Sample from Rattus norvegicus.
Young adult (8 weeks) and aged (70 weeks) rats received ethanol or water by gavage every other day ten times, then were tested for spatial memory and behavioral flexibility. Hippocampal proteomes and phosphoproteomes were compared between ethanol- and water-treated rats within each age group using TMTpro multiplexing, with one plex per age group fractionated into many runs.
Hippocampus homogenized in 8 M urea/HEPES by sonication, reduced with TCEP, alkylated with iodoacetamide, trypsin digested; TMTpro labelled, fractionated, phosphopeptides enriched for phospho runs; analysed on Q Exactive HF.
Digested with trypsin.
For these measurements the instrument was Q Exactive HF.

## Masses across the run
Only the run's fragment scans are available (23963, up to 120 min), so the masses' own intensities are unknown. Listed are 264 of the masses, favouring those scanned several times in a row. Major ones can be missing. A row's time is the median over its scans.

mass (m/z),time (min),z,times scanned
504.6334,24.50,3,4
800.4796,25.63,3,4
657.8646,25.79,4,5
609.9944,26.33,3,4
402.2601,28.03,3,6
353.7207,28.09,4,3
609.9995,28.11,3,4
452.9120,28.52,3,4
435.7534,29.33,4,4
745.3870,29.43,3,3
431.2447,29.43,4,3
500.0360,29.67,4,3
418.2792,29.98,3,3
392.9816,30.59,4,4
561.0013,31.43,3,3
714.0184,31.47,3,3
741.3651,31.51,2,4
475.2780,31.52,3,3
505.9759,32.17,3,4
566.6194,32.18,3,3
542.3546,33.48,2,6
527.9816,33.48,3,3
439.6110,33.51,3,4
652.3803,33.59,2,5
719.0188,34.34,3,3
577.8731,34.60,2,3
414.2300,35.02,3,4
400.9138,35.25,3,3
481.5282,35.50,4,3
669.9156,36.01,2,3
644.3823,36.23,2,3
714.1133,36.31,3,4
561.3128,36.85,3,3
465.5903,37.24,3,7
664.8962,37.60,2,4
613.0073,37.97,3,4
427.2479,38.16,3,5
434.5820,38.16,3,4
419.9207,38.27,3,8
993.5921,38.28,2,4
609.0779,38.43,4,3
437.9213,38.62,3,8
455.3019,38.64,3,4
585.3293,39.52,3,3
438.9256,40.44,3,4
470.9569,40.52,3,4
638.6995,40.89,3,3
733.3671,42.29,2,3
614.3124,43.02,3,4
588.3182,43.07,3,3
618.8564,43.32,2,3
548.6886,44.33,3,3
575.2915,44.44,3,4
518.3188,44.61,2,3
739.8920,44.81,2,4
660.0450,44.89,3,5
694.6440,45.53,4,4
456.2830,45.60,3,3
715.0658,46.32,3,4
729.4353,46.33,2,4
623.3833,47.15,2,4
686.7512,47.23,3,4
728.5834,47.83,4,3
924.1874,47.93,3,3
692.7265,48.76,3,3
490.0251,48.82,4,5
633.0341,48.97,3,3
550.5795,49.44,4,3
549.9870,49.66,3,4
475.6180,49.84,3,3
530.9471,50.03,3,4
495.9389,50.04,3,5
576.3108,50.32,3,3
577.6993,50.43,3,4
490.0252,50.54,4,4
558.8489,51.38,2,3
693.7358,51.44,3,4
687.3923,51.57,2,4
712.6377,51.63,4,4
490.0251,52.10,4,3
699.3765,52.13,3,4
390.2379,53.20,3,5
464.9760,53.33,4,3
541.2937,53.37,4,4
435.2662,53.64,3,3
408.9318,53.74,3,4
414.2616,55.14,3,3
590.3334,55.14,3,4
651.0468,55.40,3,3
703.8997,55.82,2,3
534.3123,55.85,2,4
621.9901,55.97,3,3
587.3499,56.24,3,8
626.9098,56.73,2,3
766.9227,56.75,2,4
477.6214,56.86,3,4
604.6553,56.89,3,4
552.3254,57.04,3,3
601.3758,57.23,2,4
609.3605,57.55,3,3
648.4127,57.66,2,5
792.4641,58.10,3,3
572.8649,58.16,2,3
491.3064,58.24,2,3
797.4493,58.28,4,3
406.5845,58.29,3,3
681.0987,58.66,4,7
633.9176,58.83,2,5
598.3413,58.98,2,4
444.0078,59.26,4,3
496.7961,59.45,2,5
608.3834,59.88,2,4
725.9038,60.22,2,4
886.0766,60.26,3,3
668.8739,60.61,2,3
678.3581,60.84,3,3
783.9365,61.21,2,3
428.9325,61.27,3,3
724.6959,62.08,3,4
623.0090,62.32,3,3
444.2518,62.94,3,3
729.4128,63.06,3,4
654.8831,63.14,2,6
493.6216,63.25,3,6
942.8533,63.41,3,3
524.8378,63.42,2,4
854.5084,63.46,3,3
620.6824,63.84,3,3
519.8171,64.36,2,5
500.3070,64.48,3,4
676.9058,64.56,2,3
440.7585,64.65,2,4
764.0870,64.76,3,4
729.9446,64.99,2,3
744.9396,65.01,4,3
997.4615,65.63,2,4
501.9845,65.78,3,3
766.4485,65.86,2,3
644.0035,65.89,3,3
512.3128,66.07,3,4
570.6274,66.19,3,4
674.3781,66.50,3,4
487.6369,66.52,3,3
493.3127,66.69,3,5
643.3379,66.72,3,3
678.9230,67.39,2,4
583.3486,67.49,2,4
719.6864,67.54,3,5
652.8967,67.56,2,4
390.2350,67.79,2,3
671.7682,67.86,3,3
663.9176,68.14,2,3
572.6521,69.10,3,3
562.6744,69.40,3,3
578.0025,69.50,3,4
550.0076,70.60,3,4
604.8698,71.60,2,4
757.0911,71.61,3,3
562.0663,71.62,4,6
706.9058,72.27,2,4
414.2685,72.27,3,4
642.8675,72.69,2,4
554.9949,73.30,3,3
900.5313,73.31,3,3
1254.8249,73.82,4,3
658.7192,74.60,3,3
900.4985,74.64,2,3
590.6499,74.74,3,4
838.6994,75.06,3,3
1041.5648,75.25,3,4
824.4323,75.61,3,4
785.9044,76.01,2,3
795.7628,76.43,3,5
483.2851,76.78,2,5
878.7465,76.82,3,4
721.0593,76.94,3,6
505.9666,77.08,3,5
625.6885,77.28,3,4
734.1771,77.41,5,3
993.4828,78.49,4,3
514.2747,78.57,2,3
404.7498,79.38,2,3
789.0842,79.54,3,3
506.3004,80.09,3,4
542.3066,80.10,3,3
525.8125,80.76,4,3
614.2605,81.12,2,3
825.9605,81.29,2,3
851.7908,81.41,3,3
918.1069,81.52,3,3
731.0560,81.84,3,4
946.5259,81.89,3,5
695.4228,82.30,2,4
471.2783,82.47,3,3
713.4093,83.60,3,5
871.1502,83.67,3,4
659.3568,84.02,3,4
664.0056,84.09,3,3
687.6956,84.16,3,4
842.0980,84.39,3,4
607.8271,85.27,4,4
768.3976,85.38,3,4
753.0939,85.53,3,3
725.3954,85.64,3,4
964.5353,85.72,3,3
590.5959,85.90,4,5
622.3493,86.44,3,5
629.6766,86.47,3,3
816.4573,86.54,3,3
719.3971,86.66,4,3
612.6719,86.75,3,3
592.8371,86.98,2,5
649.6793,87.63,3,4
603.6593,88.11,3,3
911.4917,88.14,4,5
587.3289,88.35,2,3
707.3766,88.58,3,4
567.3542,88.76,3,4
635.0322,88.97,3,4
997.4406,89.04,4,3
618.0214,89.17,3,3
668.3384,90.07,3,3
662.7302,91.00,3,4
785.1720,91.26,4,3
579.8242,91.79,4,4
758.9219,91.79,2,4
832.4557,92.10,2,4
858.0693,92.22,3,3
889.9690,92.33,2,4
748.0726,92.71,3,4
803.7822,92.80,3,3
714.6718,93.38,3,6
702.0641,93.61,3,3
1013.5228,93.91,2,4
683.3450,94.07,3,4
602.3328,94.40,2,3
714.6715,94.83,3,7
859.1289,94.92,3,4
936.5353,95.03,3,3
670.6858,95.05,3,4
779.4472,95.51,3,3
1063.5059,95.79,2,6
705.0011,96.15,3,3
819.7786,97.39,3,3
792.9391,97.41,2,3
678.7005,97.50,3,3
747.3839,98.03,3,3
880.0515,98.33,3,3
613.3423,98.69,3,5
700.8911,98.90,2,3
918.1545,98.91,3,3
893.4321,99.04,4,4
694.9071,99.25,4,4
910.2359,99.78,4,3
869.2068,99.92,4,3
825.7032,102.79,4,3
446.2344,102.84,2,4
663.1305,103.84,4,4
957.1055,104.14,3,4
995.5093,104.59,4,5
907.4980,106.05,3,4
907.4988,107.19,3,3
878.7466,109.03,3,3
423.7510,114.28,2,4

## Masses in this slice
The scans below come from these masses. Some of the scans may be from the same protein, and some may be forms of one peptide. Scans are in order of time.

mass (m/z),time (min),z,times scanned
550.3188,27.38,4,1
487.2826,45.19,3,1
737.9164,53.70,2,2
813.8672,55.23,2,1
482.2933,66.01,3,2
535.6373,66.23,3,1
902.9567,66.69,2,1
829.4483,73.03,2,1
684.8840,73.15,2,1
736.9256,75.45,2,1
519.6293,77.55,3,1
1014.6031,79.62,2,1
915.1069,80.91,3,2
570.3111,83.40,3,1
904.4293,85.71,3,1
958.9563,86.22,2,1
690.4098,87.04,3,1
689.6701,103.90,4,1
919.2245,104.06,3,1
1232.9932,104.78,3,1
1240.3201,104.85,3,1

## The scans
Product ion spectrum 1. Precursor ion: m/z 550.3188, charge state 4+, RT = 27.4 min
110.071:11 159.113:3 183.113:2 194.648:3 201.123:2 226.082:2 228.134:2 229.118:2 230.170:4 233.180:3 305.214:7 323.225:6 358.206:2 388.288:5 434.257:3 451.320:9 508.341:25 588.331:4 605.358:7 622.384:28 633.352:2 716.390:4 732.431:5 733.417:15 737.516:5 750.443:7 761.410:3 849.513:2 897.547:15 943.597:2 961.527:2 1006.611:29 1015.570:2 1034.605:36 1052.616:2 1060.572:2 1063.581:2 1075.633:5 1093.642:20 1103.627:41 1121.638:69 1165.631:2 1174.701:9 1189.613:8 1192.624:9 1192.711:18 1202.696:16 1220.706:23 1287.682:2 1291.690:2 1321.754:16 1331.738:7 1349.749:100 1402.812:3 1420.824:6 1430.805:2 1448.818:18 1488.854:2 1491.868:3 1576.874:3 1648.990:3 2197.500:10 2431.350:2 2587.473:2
Peptide candidates:
* [TMTpro]-K[TMTpro]C[Carbamidomethyl]HSVEVQNGK[TMTpro] [firm]
From: WD and tetratricopeptide repeats protein 1 (Wdtc1, A6ISW4)
Annotated peaks: immonium H at 110.071 | int VE-CO at 201.123 | int VQ at 228.134 | int VE at 229.118 | tag ion at 305.214 | y1 at 451.320 | y2 at 508.341 | y3-NH3 at 605.358 | y3 at 622.384 | y4-H2O at 732.431 | y4-NH3 at 733.417 | b1 at 737.516 | y4 at 750.443 | y5 at 849.513 | b2 at 897.547 | y6-NH3 at 961.527 | a3 at 1006.611 | b3 at 1034.605 | a4 at 1093.642 | b4-H2O at 1103.627 | b4 at 1121.638 | a5 at 1192.711 | b5-H2O at 1202.696 | b5 at 1220.706 | a6 at 1321.754 | b6-H2O at 1331.738 | b6 at 1349.749 | a7 at 1420.824 | b7-H2O at 1430.805 | b7 at 1448.818 | b8 at 1576.874

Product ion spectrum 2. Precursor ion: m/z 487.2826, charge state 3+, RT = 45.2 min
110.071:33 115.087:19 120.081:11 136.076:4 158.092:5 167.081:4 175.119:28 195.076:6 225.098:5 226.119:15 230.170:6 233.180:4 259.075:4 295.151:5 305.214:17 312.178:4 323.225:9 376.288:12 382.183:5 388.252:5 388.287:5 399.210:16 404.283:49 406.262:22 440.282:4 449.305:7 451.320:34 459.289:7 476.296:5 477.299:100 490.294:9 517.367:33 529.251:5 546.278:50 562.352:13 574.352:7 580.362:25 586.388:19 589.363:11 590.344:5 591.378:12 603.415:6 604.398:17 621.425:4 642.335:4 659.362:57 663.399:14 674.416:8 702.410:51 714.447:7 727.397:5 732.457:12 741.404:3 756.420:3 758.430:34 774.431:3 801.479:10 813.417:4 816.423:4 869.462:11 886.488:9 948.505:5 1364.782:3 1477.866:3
Peptide candidates:
* [TMTpro]-TAPQVLFSHR [firm]
From: Actin-related protein 2/3 complex subunit 2 (Arpc2, P85970)
Annotated peaks: immonium H at 110.071 | immonium F at 120.081 | y1-NH3 at 158.092 | y1 at 175.119 | int SH at 225.098 | int PQ at 226.119 | y2-NH3 at 295.151 | tag ion at 305.214 | y2 at 312.178 | y3-NH3 at 382.183 | y3 at 399.210 | b1 at 406.262 | a2 at 449.305 | b2-H2O at 459.289 | b2 at 477.299 | y4-NH3 at 529.251 | y4 at 546.278 | b3 at 574.352 | y5-NH3 at 642.335 | y5 at 659.362 | a4 at 674.416 | b4 at 702.410 | y6-NH3 at 741.404 | y6 at 758.430 | b5 at 801.479 | y7-NH3 at 869.462 | y7 at 886.488

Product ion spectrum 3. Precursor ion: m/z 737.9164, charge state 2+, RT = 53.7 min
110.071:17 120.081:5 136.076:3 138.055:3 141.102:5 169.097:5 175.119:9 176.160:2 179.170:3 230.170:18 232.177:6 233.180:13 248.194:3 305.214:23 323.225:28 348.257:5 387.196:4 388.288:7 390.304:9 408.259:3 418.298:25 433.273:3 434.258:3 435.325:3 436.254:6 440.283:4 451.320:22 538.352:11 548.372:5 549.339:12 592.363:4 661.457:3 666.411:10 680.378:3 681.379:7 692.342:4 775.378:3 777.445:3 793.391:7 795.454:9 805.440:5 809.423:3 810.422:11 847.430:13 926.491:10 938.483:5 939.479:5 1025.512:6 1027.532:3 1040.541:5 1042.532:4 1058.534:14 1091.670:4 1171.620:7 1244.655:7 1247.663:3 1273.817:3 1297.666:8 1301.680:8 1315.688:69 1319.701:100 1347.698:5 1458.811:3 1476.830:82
Peptide candidates:
* [TMTpro]-LMMEQSK[TMTpro] [firm]
From: A kinase (PRKA) anchor protein 8-like (Akap8l, A0A9K3Y6N0)
Annotated peaks: tag ion at 305.214 | a1 at 390.304 | b1 at 418.298 | y1 at 451.320 | y2 at 538.352 | b2 at 549.339 | y3 at 666.411 | b3 at 680.378 | y4-H2O at 777.445 | y4 at 795.454 | b4 at 809.423 | y5 at 926.491

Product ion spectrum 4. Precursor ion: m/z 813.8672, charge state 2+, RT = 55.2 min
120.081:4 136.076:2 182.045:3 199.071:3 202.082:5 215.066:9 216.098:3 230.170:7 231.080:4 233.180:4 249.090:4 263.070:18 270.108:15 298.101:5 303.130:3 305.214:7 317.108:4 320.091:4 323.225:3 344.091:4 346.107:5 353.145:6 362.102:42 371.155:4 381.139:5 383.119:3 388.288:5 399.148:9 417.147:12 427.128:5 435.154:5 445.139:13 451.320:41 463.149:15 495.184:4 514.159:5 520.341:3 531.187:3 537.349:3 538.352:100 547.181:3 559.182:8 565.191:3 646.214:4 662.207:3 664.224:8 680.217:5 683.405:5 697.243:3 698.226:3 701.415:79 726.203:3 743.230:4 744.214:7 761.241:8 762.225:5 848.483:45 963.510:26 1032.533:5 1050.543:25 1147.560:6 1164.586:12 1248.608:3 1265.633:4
Peptide candidates:
* [Acetyl]-GDM[Oxidation]TNSDFYSK[TMTpro] [firm]
From: Plasma membrane calcium-transporting ATPase 2 (Atp2b2, P11506)
Annotated peaks: immonium F at 120.081 | immonium Y at 136.076 | int NS at 202.082 | b2 at 215.066 | int TN at 216.098 | int M[Oxidation]T-H2O at 231.080 | int M[Oxidation]T at 249.090 | int DM[Oxidation] at 263.070 | b3-CH4SO at 298.101 | int TNS at 303.130 | tag ion at 305.214 | int NSD at 317.108 | b3-H2O at 344.091 | b3 at 362.102 | b4-CH4SO at 399.148 | a4 at 435.154 | b4-H2O at 445.139 | y1 at 451.320 | b4 at 463.149 | y2-H2O at 520.341 | y2 at 538.352 | b5-H2O at 559.182 | b6-H2O at 646.214 | b6 at 664.224 | y3-H2O at 683.405 | y3 at 701.415 | b7-H2O at 761.241 | b7-NH3 at 762.225 | y4 at 848.483 | y5 at 963.510 | y6-H2O at 1032.533 | y6 at 1050.543 | y7-NH3 at 1147.560 | y7 at 1164.586 | y8-NH3 at 1248.608 | y8 at 1265.633

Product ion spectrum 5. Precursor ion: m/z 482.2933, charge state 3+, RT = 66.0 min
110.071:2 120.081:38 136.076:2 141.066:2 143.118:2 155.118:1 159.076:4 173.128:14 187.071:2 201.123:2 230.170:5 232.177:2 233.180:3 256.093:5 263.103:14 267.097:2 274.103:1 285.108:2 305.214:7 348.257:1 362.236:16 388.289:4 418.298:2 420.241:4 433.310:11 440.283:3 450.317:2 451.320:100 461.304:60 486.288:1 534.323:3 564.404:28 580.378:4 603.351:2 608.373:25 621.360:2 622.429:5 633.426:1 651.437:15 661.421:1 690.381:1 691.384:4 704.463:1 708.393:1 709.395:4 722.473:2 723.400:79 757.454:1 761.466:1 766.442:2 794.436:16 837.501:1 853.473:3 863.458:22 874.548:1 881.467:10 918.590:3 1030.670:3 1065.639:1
Peptide candidates:
* [TMTpro]-GVFDASLK[TMTpro] [firm]
From: Transmembrane protein 245 (Tmem245, D3ZXD8)
Annotated peaks: immonium F at 120.081 | int AS-H2O at 141.066 | int AS at 159.076 | int SL-CO at 173.128 | int DA at 187.071 | int SL at 201.123 | int DAS-H2O at 256.093 | int FD at 263.103 | int DAS at 274.103 | tag ion at 305.214 | b1 at 362.236 | a2 at 433.310 | y1 at 451.320 | b2 at 461.304 | y2 at 564.404 | a3 at 580.378 | b3 at 608.373 | y3-H2O at 633.426 | y3 at 651.437 | y4-H2O at 704.463 | y4 at 722.473 | b4 at 723.400 | a5 at 766.442 | b5 at 794.436 | y5 at 837.501 | a6 at 853.473 | b6-H2O at 863.458 | b6 at 881.467

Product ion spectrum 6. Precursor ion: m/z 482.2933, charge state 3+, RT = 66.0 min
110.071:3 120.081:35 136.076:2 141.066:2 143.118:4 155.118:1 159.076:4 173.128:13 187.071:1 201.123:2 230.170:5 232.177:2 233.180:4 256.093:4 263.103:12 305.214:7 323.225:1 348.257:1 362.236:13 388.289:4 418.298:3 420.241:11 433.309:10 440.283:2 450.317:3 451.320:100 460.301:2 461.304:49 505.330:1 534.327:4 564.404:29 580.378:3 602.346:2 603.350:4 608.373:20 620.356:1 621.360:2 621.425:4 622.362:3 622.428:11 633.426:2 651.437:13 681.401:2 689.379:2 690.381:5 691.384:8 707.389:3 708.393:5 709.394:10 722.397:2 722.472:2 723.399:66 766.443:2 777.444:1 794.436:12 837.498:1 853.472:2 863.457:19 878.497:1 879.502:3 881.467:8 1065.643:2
The same precursor as scan 5 and at about the same time. Recurring here: that scan's b4, b5, b6, y1, y2, y3, y4 and y5.
Peptide candidates:
* [TMTpro]-GVFDASLK[TMTpro] [firm]
From: Transmembrane protein 245 (Tmem245, D3ZXD8)
Annotated peaks: immonium F at 120.081 | int AS-H2O at 141.066 | int AS at 159.076 | int SL-CO at 173.128 | int DA at 187.071 | int SL at 201.123 | int FD at 263.103 | tag ion at 305.214 | b1 at 362.236 | a2 at 433.309 | y1 at 451.320 | b2 at 461.304 | y2 at 564.404 | a3 at 580.378 | b3 at 608.373 | y3-H2O at 633.426 | y3 at 651.437 | y4 at 722.472 | b4 at 723.399 | a5 at 766.443 | b5 at 794.436 | y5 at 837.498 | a6 at 853.472 | b6-H2O at 863.457 | b6 at 881.467

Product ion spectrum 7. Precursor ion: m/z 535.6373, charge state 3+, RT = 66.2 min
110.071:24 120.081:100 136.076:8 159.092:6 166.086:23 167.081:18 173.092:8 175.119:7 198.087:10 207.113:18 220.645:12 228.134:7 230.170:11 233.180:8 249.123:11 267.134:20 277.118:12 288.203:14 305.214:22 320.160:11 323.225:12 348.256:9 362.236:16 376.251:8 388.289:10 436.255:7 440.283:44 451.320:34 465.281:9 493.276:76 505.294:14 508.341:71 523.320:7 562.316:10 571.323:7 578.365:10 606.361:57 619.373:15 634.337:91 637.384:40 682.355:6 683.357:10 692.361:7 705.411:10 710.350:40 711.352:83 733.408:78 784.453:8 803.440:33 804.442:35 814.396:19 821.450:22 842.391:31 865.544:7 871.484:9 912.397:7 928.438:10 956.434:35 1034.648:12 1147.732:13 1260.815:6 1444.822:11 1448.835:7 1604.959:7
Peptide candidates:
* [TMTpro]-GMLQSFEGK[TMTpro] [firm]
From: NADH-ubiquinone oxidoreductase 75 kDa subunit, mitochondrial (Ndufs1, Q66HF1)
Annotated peaks: immonium F at 120.081 | tag ion at 305.214 | b1 at 362.236 | y1 at 451.320 | a2 at 465.281 | b2 at 493.276 | y2 at 508.341 | a3 at 578.365 | b3 at 606.361 | y3-H2O at 619.373 | y3 at 637.384 | y4 at 784.453 | b5-H2O at 803.440 | b5 at 821.450 | y5 at 871.484

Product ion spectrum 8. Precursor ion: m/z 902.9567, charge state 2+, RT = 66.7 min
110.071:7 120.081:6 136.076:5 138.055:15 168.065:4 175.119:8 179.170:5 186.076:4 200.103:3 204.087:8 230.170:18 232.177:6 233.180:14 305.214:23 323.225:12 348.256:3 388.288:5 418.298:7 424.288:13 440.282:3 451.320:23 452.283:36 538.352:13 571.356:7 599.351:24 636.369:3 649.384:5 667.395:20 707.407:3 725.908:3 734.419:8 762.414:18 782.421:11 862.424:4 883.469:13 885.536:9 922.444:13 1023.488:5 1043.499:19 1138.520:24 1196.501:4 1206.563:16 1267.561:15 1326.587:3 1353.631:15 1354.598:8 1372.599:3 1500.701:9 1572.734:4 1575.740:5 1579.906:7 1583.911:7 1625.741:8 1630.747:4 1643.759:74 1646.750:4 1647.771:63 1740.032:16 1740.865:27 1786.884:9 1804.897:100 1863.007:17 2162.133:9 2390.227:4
Peptide candidates:
* [TMTpro]-FFYC[Carbamidomethyl]TDESK[TMTpro] [firm]
From: Voltage-dependent N-type calcium channel subunit alpha-1B (Cacna1b, Q02294)
Annotated peaks: immonium F at 120.081 | immonium Y at 136.076 | tag ion at 305.214 | a1 at 424.288 | y1 at 451.320 | b1 at 452.283 | y2 at 538.352 | a2 at 571.356 | b2 at 599.351 | y3-H2O at 649.384 | y3 at 667.395 | a3 at 734.419 | b3 at 762.414 | y4 at 782.421 | y5 at 883.469 | b4 at 922.444 | b5 at 1023.488 | y6 at 1043.499 | b6 at 1138.520 | y7 at 1206.563 | b7 at 1267.561 | y8 at 1353.631 | b8 at 1354.598 | parent at 1804.897

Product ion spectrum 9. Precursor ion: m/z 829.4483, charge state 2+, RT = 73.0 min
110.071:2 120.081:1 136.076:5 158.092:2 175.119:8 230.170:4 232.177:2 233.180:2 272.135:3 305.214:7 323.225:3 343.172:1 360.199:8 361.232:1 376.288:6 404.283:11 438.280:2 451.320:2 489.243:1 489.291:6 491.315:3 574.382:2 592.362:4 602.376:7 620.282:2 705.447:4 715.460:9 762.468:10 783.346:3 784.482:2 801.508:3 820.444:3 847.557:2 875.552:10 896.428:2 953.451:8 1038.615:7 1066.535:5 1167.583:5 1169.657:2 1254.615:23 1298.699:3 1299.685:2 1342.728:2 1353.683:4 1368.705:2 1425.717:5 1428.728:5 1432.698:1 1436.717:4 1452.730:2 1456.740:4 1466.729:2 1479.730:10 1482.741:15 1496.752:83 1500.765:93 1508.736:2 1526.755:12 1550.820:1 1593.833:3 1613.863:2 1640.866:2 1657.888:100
Peptide candidates:
* [TMTpro]-VSTLGLYMEANR [firm]
From: Translation initiation factor eIF2B subunit gamma (Eif2b3, P70541)
Annotated peaks: immonium Y at 136.076 | y1-NH3 at 158.092 | y1 at 175.119 | y2-NH3 at 272.135 | tag ion at 305.214 | y3-NH3 at 343.172 | y3 at 360.199 | a1 at 376.288 | b1 at 404.283 | y4 at 489.243 | b2 at 491.315 | b3 at 592.362 | y5 at 620.282 | b4 at 705.447 | b5 at 762.468 | y6 at 783.346 | parent-H2O++ at 820.444 | a6 at 847.557 | b6 at 875.552 | y7 at 896.428 | y8 at 953.451 | b7 at 1038.615 | y9 at 1066.535 | y10 at 1167.583 | b8 at 1169.657 | y11 at 1254.615 | b9 at 1298.699 | parent at 1657.888

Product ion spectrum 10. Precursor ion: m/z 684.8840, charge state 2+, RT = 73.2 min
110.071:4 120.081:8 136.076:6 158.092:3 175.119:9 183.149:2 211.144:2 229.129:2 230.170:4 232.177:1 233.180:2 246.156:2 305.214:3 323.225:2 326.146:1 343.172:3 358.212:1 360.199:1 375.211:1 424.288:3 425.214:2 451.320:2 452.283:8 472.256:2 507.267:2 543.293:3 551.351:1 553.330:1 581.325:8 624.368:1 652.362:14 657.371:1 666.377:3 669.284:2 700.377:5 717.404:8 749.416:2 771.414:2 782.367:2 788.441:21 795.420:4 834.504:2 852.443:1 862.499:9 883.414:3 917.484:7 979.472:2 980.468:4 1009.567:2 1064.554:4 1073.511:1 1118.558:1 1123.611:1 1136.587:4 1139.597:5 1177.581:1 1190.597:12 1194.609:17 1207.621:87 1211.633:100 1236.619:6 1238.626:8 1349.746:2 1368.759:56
Peptide candidates:
* [TMTpro]-FEAPLFNAR [firm]
From: NADH-ubiquinone oxidoreductase 75 kDa subunit, mitochondrial (Ndufs1, Q66HF1)
Annotated peaks: immonium F at 120.081 | y1-NH3 at 158.092 | y1 at 175.119 | y2-NH3 at 229.129 | y2 at 246.156 | tag ion at 305.214 | y3-NH3 at 343.172 | int PLF at 358.212 | y3 at 360.199 | a1 at 424.288 | b1 at 452.283 | int PLFN at 472.256 | y4 at 507.267 | int PLFNA at 543.293 | a2 at 553.330 | b2 at 581.325 | a3 at 624.368 | b3 at 652.362 | y6-NH3 at 700.377 | y6 at 717.404 | b4 at 749.416 | y7-NH3 at 771.414 | y7 at 788.441 | a5 at 834.504 | b5 at 862.499 | y8 at 917.484 | b6 at 1009.567 | b7 at 1123.611 | parent at 1368.759

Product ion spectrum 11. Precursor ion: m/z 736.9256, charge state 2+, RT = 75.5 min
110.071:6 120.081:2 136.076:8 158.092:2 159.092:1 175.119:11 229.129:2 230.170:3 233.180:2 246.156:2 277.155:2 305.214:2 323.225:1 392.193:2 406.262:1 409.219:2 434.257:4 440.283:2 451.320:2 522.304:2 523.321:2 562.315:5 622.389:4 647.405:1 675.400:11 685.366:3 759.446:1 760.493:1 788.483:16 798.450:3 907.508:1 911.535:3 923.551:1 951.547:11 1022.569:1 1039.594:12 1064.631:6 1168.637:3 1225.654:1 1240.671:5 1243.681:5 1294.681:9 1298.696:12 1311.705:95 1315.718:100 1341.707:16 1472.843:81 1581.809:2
Peptide candidates:
* [TMTpro]-EQLLYLYAR [firm]
From: Acyl-CoA-binding domain-containing protein 6 (Acbd6, Q5RJK8)
Annotated peaks: immonium Y at 136.076 | y1-NH3 at 158.092 | y1 at 175.119 | y2-NH3 at 229.129 | y2 at 246.156 | tag ion at 305.214 | y3-NH3 at 392.193 | a1 at 406.262 | y3 at 409.219 | b1 at 434.257 | y4 at 522.304 | b2 at 562.315 | a3 at 647.405 | b3 at 675.400 | y5 at 685.366 | a4 at 760.493 | b4 at 788.483 | y6 at 798.450 | y7 at 911.535 | a5 at 923.551 | b5 at 951.547 | y8-NH3 at 1022.569 | y8 at 1039.594 | b6 at 1064.631 | parent at 1472.843

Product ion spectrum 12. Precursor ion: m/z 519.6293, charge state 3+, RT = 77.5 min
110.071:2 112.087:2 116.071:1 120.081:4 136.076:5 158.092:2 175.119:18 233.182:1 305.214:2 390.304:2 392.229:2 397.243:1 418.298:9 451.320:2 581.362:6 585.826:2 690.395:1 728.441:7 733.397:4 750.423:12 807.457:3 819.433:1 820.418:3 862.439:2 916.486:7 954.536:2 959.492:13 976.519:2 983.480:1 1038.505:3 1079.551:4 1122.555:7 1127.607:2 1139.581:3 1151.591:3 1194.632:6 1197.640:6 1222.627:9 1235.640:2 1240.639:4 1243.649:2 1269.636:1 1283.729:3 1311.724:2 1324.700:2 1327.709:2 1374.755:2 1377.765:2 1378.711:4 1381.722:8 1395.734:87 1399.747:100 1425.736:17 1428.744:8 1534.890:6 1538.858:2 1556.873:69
Peptide candidates:
* [TMTpro]-LYPEGLAQLAR with a sodium ion in place of a proton (+21.982 Da); the site is not settled [good]
From: V-type proton ATPase subunit (Atp6v0d1, Q5M7T6)
Annotated peaks: immonium R-NH3 at 112.087 | immonium Y at 136.076 | y1-NH3 at 158.092 | y1 at 175.119 | tag ion at 305.214 | a1 at 390.304 | b1 at 418.298 | b2 at 581.362 | y7 at 728.441 | y8-NH3 at 862.439 | y9-NH3 at 959.492 | y9 at 976.519 | y10-NH3 at 1122.555 | y10 at 1139.581 | a9 at 1283.729 | b9 at 1311.724 | parent at 1556.873

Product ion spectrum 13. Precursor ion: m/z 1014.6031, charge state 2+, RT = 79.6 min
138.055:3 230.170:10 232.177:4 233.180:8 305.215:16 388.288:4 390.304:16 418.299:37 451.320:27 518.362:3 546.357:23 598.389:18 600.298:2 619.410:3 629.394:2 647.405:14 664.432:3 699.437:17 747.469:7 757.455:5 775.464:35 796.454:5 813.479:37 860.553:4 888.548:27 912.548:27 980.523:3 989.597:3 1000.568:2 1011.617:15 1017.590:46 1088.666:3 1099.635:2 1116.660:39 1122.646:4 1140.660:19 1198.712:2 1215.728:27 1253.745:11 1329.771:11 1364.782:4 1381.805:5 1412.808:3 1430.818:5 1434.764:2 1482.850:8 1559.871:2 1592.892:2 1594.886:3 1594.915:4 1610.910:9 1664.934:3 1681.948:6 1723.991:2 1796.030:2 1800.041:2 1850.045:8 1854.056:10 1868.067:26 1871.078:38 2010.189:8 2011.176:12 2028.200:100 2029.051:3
Peptide candidates:
* [TMTpro]-IQTQIEVVNTFK[TMTpro] [firm]
From: a variant or close relative of Plasma membrane calcium-transporting ATPase 2 (Atp2b2, P11506)
Annotated peaks: tag ion at 305.215 | a1 at 390.304 | b1 at 418.299 | y1 at 451.320 | a2 at 518.362 | b2 at 546.357 | y2 at 598.389 | a3 at 619.410 | b3-H2O at 629.394 | b3 at 647.405 | y3 at 699.437 | a4 at 747.469 | b4-H2O at 757.455 | b4 at 775.464 | y4-NH3 at 796.454 | y4 at 813.479 | a5 at 860.553 | b5 at 888.548 | y5 at 912.548 | a6 at 989.597 | b6-NH3 at 1000.568 | y6 at 1011.617 | b6 at 1017.590 | a7 at 1088.666 | b7-NH3 at 1099.635 | b7 at 1116.660 | y7-H2O at 1122.646 | y7 at 1140.660 | b8-NH3 at 1198.712 | b8 at 1215.728 | y8 at 1253.745 | b9 at 1329.771 | y9-NH3 at 1364.782 | y9 at 1381.805 | b10-H2O at 1412.808 | b10 at 1430.818 | y10 at 1482.850 | b11-H2O at 1559.871 | y11-H2O at 1592.892 | y11 at 1610.910 | parent at 2028.200

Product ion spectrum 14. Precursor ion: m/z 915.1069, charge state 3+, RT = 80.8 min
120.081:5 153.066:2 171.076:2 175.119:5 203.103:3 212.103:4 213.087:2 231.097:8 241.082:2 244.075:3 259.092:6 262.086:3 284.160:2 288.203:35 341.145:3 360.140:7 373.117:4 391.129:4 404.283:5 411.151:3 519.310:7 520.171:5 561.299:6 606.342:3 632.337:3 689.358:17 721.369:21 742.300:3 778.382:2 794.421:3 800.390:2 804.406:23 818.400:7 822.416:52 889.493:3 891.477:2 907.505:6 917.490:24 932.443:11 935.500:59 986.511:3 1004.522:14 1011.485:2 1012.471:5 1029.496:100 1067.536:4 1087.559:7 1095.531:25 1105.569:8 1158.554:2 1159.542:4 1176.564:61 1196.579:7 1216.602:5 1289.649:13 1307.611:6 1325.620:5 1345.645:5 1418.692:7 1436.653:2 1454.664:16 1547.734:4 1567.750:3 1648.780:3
Peptide candidates:
* [TMTpro]-VDSDTLC[Carbamidomethyl]TEEIFPNEGAGTDLR [firm]
From: NADH-ubiquinone oxidoreductase 75 kDa subunit, mitochondrial (Ndufs1, Q66HF1)
Annotated peaks: immonium F at 120.081 | y1 at 175.119 | int TE-CO at 203.103 | int PN at 212.103 | int TE-H2O at 213.087 | int TE at 231.097 | int EE-H2O at 241.082 | int C[Carbamidomethyl]T-H2O at 244.075 | int EE at 259.092 | int C[Carbamidomethyl]T at 262.086 | y2 at 288.203 | int PNE at 341.145 | int TEE at 360.140 | int C[Carbamidomethyl]TE-H2O at 373.117 | int C[Carbamidomethyl]TE at 391.129 | b1 at 404.283 | b2 at 519.310 | int C[Carbamidomethyl]TEE at 520.171 | y5 at 561.299 | b3 at 606.342 | y6 at 632.337 | y7 at 689.358 | b4 at 721.369 | a5 at 794.421 | y8-H2O at 800.390 | b5-H2O at 804.406 | y8 at 818.400 | b5 at 822.416 | a6 at 907.505 | b6-H2O at 917.490 | y9 at 932.443 | b6 at 935.500 | y10-H2O at 1011.485 | y10-NH3 at 1012.471 | y10 at 1029.496 | a7 at 1067.536 | b7 at 1095.531 | y11-H2O at 1158.554 | y11-NH3 at 1159.542 | y11 at 1176.564 | b8 at 1196.579 | y12 at 1289.649 | b9-H2O at 1307.611 | b9 at 1325.620 | y13 at 1418.692 | b10-H2O at 1436.653 | b10 at 1454.664 | y14 at 1547.734 | b11 at 1567.750 | y15 at 1648.780

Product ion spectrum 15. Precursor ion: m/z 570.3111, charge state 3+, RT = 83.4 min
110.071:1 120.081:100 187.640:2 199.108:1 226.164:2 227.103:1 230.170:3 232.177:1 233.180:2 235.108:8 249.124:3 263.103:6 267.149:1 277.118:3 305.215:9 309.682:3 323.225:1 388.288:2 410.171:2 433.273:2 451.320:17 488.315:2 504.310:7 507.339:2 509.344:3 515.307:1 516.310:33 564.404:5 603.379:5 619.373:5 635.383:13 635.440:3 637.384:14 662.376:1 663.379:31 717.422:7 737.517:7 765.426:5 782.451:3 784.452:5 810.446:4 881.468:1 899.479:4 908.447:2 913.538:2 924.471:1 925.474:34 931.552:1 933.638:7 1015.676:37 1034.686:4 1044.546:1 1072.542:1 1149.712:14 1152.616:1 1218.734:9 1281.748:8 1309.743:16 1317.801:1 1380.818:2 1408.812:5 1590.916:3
Peptide candidates:
* [TMTpro]-PNFFDFEGK[TMTpro] [firm]
From: Acyl-CoA-binding domain-containing protein 6 (Acbd6, Q5RJK8)
Annotated peaks: immonium F at 120.081 | y1++ at 226.164 | int FD-CO at 235.108 | int FE-CO at 249.124 | int FD at 263.103 | int FE at 277.118 | tag ion at 305.215 | int FFD at 410.171 | y1 at 451.320 | a2 at 488.315 | b2 at 516.310 | y3-H2O at 619.373 | a3 at 635.383 | y3 at 637.384 | b3 at 663.379 | a4 at 782.451 | y4 at 784.452 | b4 at 810.446 | y5-H2O at 881.468 | y5 at 899.479 | b5-NH3 at 908.447 | b5 at 925.474 | a6 at 1044.546 | b6 at 1072.542

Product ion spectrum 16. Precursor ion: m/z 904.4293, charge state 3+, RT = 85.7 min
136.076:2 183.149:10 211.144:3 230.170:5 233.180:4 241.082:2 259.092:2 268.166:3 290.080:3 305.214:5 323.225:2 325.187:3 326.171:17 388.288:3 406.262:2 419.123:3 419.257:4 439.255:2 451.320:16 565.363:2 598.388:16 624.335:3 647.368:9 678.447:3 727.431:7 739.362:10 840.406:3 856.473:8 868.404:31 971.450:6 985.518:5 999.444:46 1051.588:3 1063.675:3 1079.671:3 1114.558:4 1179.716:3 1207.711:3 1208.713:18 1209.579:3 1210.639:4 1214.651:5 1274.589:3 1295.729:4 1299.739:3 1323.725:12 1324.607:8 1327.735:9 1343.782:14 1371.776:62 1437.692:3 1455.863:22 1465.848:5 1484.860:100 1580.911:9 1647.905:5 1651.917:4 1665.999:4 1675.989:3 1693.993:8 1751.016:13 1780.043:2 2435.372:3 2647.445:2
Peptide candidates:
* [TMTpro]-TSMDEMPIDLC[Carbamidomethyl]EEEEFK[TMTpro] [firm]
From: Protein phosphatase 1 regulatory inhibitor subunit 16B (Ppp1r16b, D4AA72)
Annotated peaks: tag ion at 305.214 | int PID at 326.171 | b1 at 406.262 | int C[Carbamidomethyl]EE at 419.123 | int PIDL at 439.255 | y1 at 451.320 | y2 at 598.388 | b3 at 624.335 | y3 at 727.431 | b4 at 739.362 | a5 at 840.406 | y4 at 856.473 | b5 at 868.404 | a6 at 971.450 | y5 at 985.518 | b6 at 999.444 | y6 at 1114.558 | b8 at 1209.579 | y7 at 1274.589 | b9 at 1324.607 | b10 at 1437.692

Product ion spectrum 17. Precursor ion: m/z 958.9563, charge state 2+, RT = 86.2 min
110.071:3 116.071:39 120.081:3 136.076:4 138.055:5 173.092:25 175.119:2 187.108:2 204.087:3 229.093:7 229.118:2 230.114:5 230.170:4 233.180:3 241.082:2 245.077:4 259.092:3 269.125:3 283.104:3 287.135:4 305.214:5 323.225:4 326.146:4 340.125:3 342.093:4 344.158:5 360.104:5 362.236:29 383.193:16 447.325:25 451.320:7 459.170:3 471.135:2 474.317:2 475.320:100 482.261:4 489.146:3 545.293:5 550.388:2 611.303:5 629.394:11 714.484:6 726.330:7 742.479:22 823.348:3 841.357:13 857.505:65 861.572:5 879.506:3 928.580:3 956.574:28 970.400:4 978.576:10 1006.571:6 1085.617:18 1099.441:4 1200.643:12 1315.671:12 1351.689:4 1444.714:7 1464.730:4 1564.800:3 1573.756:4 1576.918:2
Peptide candidates:
* [TMTpro]-GIPGLDVEDDEEGGGGP [firm]
From: A kinase (PRKA) anchor protein 8-like (Akap8l, A0A9K3Y6N0)
Annotated peaks: y1 at 116.071 | y2 at 173.092 | int GGGG at 229.093 | int LD at 229.118 | y3 at 230.114 | int EE-H2O at 241.082 | int ED at 245.077 | int EE at 259.092 | y4-H2O at 269.125 | y4 at 287.135 | tag ion at 305.214 | int EDD-H2O at 342.093 | y5 at 344.158 | int EDD at 360.104 | b1 at 362.236 | int PGLD at 383.193 | a2 at 447.325 | int DVED at 459.170 | b2 at 475.320 | int PGLDV at 482.261 | int EDDE at 489.146 | int PGLDVE at 611.303 | b4 at 629.394 | a5 at 714.484 | b5 at 742.479 | b6 at 857.505 | a7 at 928.580 | b7 at 956.574 | b8 at 1085.617 | b9 at 1200.643 | b10 at 1315.671 | b11 at 1444.714 | b12 at 1573.756

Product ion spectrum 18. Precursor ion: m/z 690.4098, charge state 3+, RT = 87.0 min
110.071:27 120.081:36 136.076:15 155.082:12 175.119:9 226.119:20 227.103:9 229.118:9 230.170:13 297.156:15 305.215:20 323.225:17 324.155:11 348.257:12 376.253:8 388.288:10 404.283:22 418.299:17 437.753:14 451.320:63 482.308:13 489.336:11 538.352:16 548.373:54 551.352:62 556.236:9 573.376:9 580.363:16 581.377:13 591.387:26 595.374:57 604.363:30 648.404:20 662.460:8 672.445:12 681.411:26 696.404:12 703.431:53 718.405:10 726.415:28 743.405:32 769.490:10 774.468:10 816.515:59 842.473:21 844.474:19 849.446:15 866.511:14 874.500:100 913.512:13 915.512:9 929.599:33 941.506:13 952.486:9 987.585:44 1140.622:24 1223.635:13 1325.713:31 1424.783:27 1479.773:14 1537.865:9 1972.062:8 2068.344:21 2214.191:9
Peptide candidates:
* [TMTpro]-IADVILPGAAYTEK[TMTpro] [firm]
From: NADH-ubiquinone oxidoreductase 75 kDa subunit, mitochondrial (Ndufs1, Q66HF1)
Annotated peaks: immonium Y at 136.076 | int PGA at 226.119 | int PGAA at 297.156 | tag ion at 305.215 | b1 at 418.299 | y1 at 451.320 | b2 at 489.336 | y2 at 580.363 | b3 at 604.363 | y3 at 681.411 | b4 at 703.431 | b5 at 816.515 | y4 at 844.474 | y5 at 915.512 | b6 at 929.599 | y8 at 1140.622

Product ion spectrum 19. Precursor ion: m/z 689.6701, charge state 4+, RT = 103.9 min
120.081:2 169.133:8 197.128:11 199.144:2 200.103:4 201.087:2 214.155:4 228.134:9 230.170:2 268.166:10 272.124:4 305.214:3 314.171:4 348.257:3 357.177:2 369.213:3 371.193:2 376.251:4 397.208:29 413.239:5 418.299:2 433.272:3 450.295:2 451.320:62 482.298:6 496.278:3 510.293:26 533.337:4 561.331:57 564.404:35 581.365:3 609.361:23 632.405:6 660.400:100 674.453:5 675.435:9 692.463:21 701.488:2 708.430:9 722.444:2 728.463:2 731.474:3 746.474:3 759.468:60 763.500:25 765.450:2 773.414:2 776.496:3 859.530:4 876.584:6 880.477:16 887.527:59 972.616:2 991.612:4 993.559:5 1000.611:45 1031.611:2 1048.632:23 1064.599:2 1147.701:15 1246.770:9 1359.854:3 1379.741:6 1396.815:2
Peptide candidates:
* [TMTpro]-AGQVVQIPVAEIVVGDIAQIK[TMTpro] [firm]
From: Plasma membrane calcium-transporting ATPase 2 (Atp2b2, P11506)
Annotated peaks: int PV-CO at 169.133 | int PV at 197.128 | int VV at 199.144 | int AQ at 200.103 | int AE at 201.087 | int QV at 228.134 | int PVA at 268.166 | int VGD at 272.124 | tag ion at 305.214 | int AEI at 314.171 | a1 at 348.257 | int GDIA at 357.177 | int VVGD at 371.193 | b1 at 376.251 | int PVAE at 397.208 | int VAEI at 413.239 | b2 at 433.272 | y1 at 451.320 | int PVAEI at 510.293 | a3 at 533.337 | b3 at 561.331 | y2 at 564.404 | int PVAEIV at 609.361 | a4 at 632.405 | b4 at 660.400 | y3-H2O at 674.453 | y3-NH3 at 675.435 | y3 at 692.463 | a5 at 731.474 | y4-NH3 at 746.474 | b5 at 759.468 | y4 at 763.500 | a6 at 859.530 | y5 at 876.584 | b6 at 887.527 | a7 at 972.616 | y6 at 991.612 | b7 at 1000.611 | y7-NH3 at 1031.611 | y7 at 1048.632 | y8 at 1147.701 | y9 at 1246.770 | y10 at 1359.854 | b11 at 1396.815

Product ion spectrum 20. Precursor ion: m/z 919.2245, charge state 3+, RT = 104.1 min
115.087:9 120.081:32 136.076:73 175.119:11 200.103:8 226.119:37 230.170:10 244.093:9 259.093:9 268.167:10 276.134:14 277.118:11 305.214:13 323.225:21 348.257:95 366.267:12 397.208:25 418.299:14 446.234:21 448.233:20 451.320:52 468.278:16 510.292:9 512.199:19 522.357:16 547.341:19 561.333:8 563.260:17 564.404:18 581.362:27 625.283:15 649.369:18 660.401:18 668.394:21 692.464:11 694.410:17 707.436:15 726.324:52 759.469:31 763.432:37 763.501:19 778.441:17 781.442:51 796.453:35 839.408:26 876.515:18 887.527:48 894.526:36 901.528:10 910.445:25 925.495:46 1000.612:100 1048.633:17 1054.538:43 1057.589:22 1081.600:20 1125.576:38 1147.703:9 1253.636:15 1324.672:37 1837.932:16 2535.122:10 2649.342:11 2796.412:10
Same neutral mass as scan 19, at another charge and at about the same time. The peaks in common include that scan's b6, b7, y1, y2, y3, y4, y7 and y8.
Peptide candidates:
* [TMTpro]-AGQVVQIPVAEIVVGDIAQIK[TMTpro] [firm]
From: Plasma membrane calcium-transporting ATPase 2 (Atp2b2, P11506)
Annotated peaks: int PVA at 268.167 | tag ion at 305.214 | a1 at 348.257 | int PVAE at 397.208 | y1 at 451.320 | int PVAEI at 510.292 | b3 at 561.333 | y2 at 564.404 | b4 at 660.401 | y3 at 692.464 | b5 at 759.469 | y4 at 763.501 | b6 at 887.527 | b7 at 1000.612 | y7 at 1048.633 | y8 at 1147.703

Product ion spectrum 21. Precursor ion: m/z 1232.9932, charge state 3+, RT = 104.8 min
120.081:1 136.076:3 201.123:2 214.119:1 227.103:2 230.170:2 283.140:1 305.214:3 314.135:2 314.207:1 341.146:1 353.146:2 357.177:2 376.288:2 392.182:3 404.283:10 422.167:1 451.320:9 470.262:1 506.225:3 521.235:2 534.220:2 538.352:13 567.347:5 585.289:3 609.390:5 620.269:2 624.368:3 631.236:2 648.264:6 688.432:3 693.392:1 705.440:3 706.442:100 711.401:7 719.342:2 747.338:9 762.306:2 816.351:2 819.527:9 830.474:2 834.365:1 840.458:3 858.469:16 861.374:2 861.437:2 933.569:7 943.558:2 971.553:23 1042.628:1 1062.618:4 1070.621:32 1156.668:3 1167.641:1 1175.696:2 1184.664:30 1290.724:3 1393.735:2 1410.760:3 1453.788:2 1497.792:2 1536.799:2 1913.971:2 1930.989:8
Peptide candidates:
* [TMTpro]-VYGSFLVNPESGYNVSLLYDLENLPASK[TMTpro] [firm]
From: Actin-related protein 2/3 complex subunit 2 (Arpc2, P85970)
Annotated peaks: immonium F at 120.081 | immonium Y at 136.076 | int SL at 201.123 | int VN at 214.119 | int PE at 227.103 | tag ion at 305.214 | int PES at 314.135 | int SLL at 314.207 | int NPE at 341.146 | int LEN at 357.177 | a1 at 376.288 | int LYD at 392.182 | b1 at 404.283 | int SGYN at 422.167 | y1 at 451.320 | int LENL at 470.262 | int PESGY at 534.220 | y2 at 538.352 | b2 at 567.347 | y3 at 609.390 | b3 at 624.368 | int PESGYN at 648.264 | y4-H2O at 688.432 | b4-H2O at 693.392 | y4 at 706.442 | b4 at 711.401 | y5 at 819.527 | a5 at 830.474 | b5-H2O at 840.458 | b5 at 858.469 | y6 at 933.569 | a6 at 943.558 | b6 at 971.553 | a7 at 1042.628 | y7 at 1062.618 | b7 at 1070.621 | a8 at 1156.668 | b8-NH3 at 1167.641 | y8 at 1175.696 | b8 at 1184.664 | y9 at 1290.724 | b10-NH3 at 1393.735 | b10 at 1410.760 | y10 at 1453.788 | b11 at 1497.792 | b12-H2O at 1536.799 | b15-NH3 at 1913.971 | b15 at 1930.989

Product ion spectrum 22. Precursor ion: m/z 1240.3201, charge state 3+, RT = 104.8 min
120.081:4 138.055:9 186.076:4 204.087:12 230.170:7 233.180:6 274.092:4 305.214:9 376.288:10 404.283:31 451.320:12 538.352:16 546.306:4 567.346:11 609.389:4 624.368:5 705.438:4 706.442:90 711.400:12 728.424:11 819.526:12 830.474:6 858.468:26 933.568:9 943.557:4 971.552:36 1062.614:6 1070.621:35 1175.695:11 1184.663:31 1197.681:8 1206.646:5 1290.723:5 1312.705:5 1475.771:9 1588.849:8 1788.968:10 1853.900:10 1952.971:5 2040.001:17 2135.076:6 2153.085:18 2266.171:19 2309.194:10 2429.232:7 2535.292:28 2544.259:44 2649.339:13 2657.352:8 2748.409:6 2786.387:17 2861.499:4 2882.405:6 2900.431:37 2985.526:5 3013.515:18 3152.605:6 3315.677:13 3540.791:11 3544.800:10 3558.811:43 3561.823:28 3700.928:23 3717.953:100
Peptide candidates: not identified

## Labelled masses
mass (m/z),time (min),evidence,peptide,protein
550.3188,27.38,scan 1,[TMTpro]-K[TMTpro]C[Carbamidomethyl]HSVEVQNGK[TMTpro],Wdtc1
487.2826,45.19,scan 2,[TMTpro]-TAPQVLFSHR,Arpc2
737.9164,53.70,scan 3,[TMTpro]-LMMEQSK[TMTpro],Akap8l
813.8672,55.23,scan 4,[Acetyl]-GDM[Oxidation]TNSDFYSK[TMTpro],Atp2b2
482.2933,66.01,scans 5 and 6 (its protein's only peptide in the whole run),[TMTpro]-GVFDASLK[TMTpro],Tmem245 (rests on one peptide)
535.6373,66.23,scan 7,[TMTpro]-GMLQSFEGK[TMTpro],Ndufs1
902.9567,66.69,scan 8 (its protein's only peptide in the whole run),[TMTpro]-FFYC[Carbamidomethyl]TDESK[TMTpro],Cacna1b (rests on one peptide)
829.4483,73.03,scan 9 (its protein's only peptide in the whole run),[TMTpro]-VSTLGLYMEANR,Eif2b3 (rests on one peptide)
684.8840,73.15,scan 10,[TMTpro]-FEAPLFNAR,Ndufs1
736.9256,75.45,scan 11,[TMTpro]-EQLLYLYAR,Acbd6
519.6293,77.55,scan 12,[TMTpro]-LYPEGLAQLAR with a sodium ion in place of a proton (+21.982 Da) (unlocalised),Atp6v0d1
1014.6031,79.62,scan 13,[TMTpro]-IQTQIEVVNTFK[TMTpro],a variant or close relative of Atp2b2
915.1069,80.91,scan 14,[TMTpro]-VDSDTLC[Carbamidomethyl]TEEIFPNEGAGTDLR,Ndufs1
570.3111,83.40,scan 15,[TMTpro]-PNFFDFEGK[TMTpro],Acbd6
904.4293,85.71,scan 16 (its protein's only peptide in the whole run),[TMTpro]-TSMDEMPIDLC[Carbamidomethyl]EEEEFK[TMTpro],Ppp1r16b (rests on one peptide)
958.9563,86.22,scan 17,[TMTpro]-GIPGLDVEDDEEGGGGP,Akap8l
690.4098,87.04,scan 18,[TMTpro]-IADVILPGAAYTEK[TMTpro],Ndufs1
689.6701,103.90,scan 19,[TMTpro]-AGQVVQIPVAEIVVGDIAQIK[TMTpro],Atp2b2
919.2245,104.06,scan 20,[TMTpro]-AGQVVQIPVAEIVVGDIAQIK[TMTpro],Atp2b2
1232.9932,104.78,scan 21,[TMTpro]-VYGSFLVNPESGYNVSLLYDLENLPASK[TMTpro],Arpc2
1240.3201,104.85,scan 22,unassigned,-

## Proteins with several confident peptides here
- Scans 2 and 21: 2 peptides of Actin-related protein 2/3 complex subunit 2 (Arpc2, P85970). These scans cover residues 79-106 and 194-203 of its 300 residues.
- Scans 3 and 17: 2 peptides of A kinase (PRKA) anchor protein 8-like (Akap8l, A0A9K3Y6N0). These scans cover residues 514-520 and 625-641 of its 641 residues.
- Scans 4, 13, 19 and 20: 3 peptides of Plasma membrane calcium-transporting ATPase 2 (Atp2b2, P11506) or of its close relatives.
- Scans 7, 10, 14 and 18: 4 peptides of NADH-ubiquinone oxidoreductase 75 kDa subunit, mitochondrial (Ndufs1, Q66HF1). These scans cover residues 328-336, 361-382, 409-417 and 579-592 of its 727 residues.
- Scans 11 and 15: 2 peptides of Acyl-CoA-binding domain-containing protein 6 (Acbd6, Q5RJK8). These scans cover residues 63-71 and 85-93 of its 282 residues.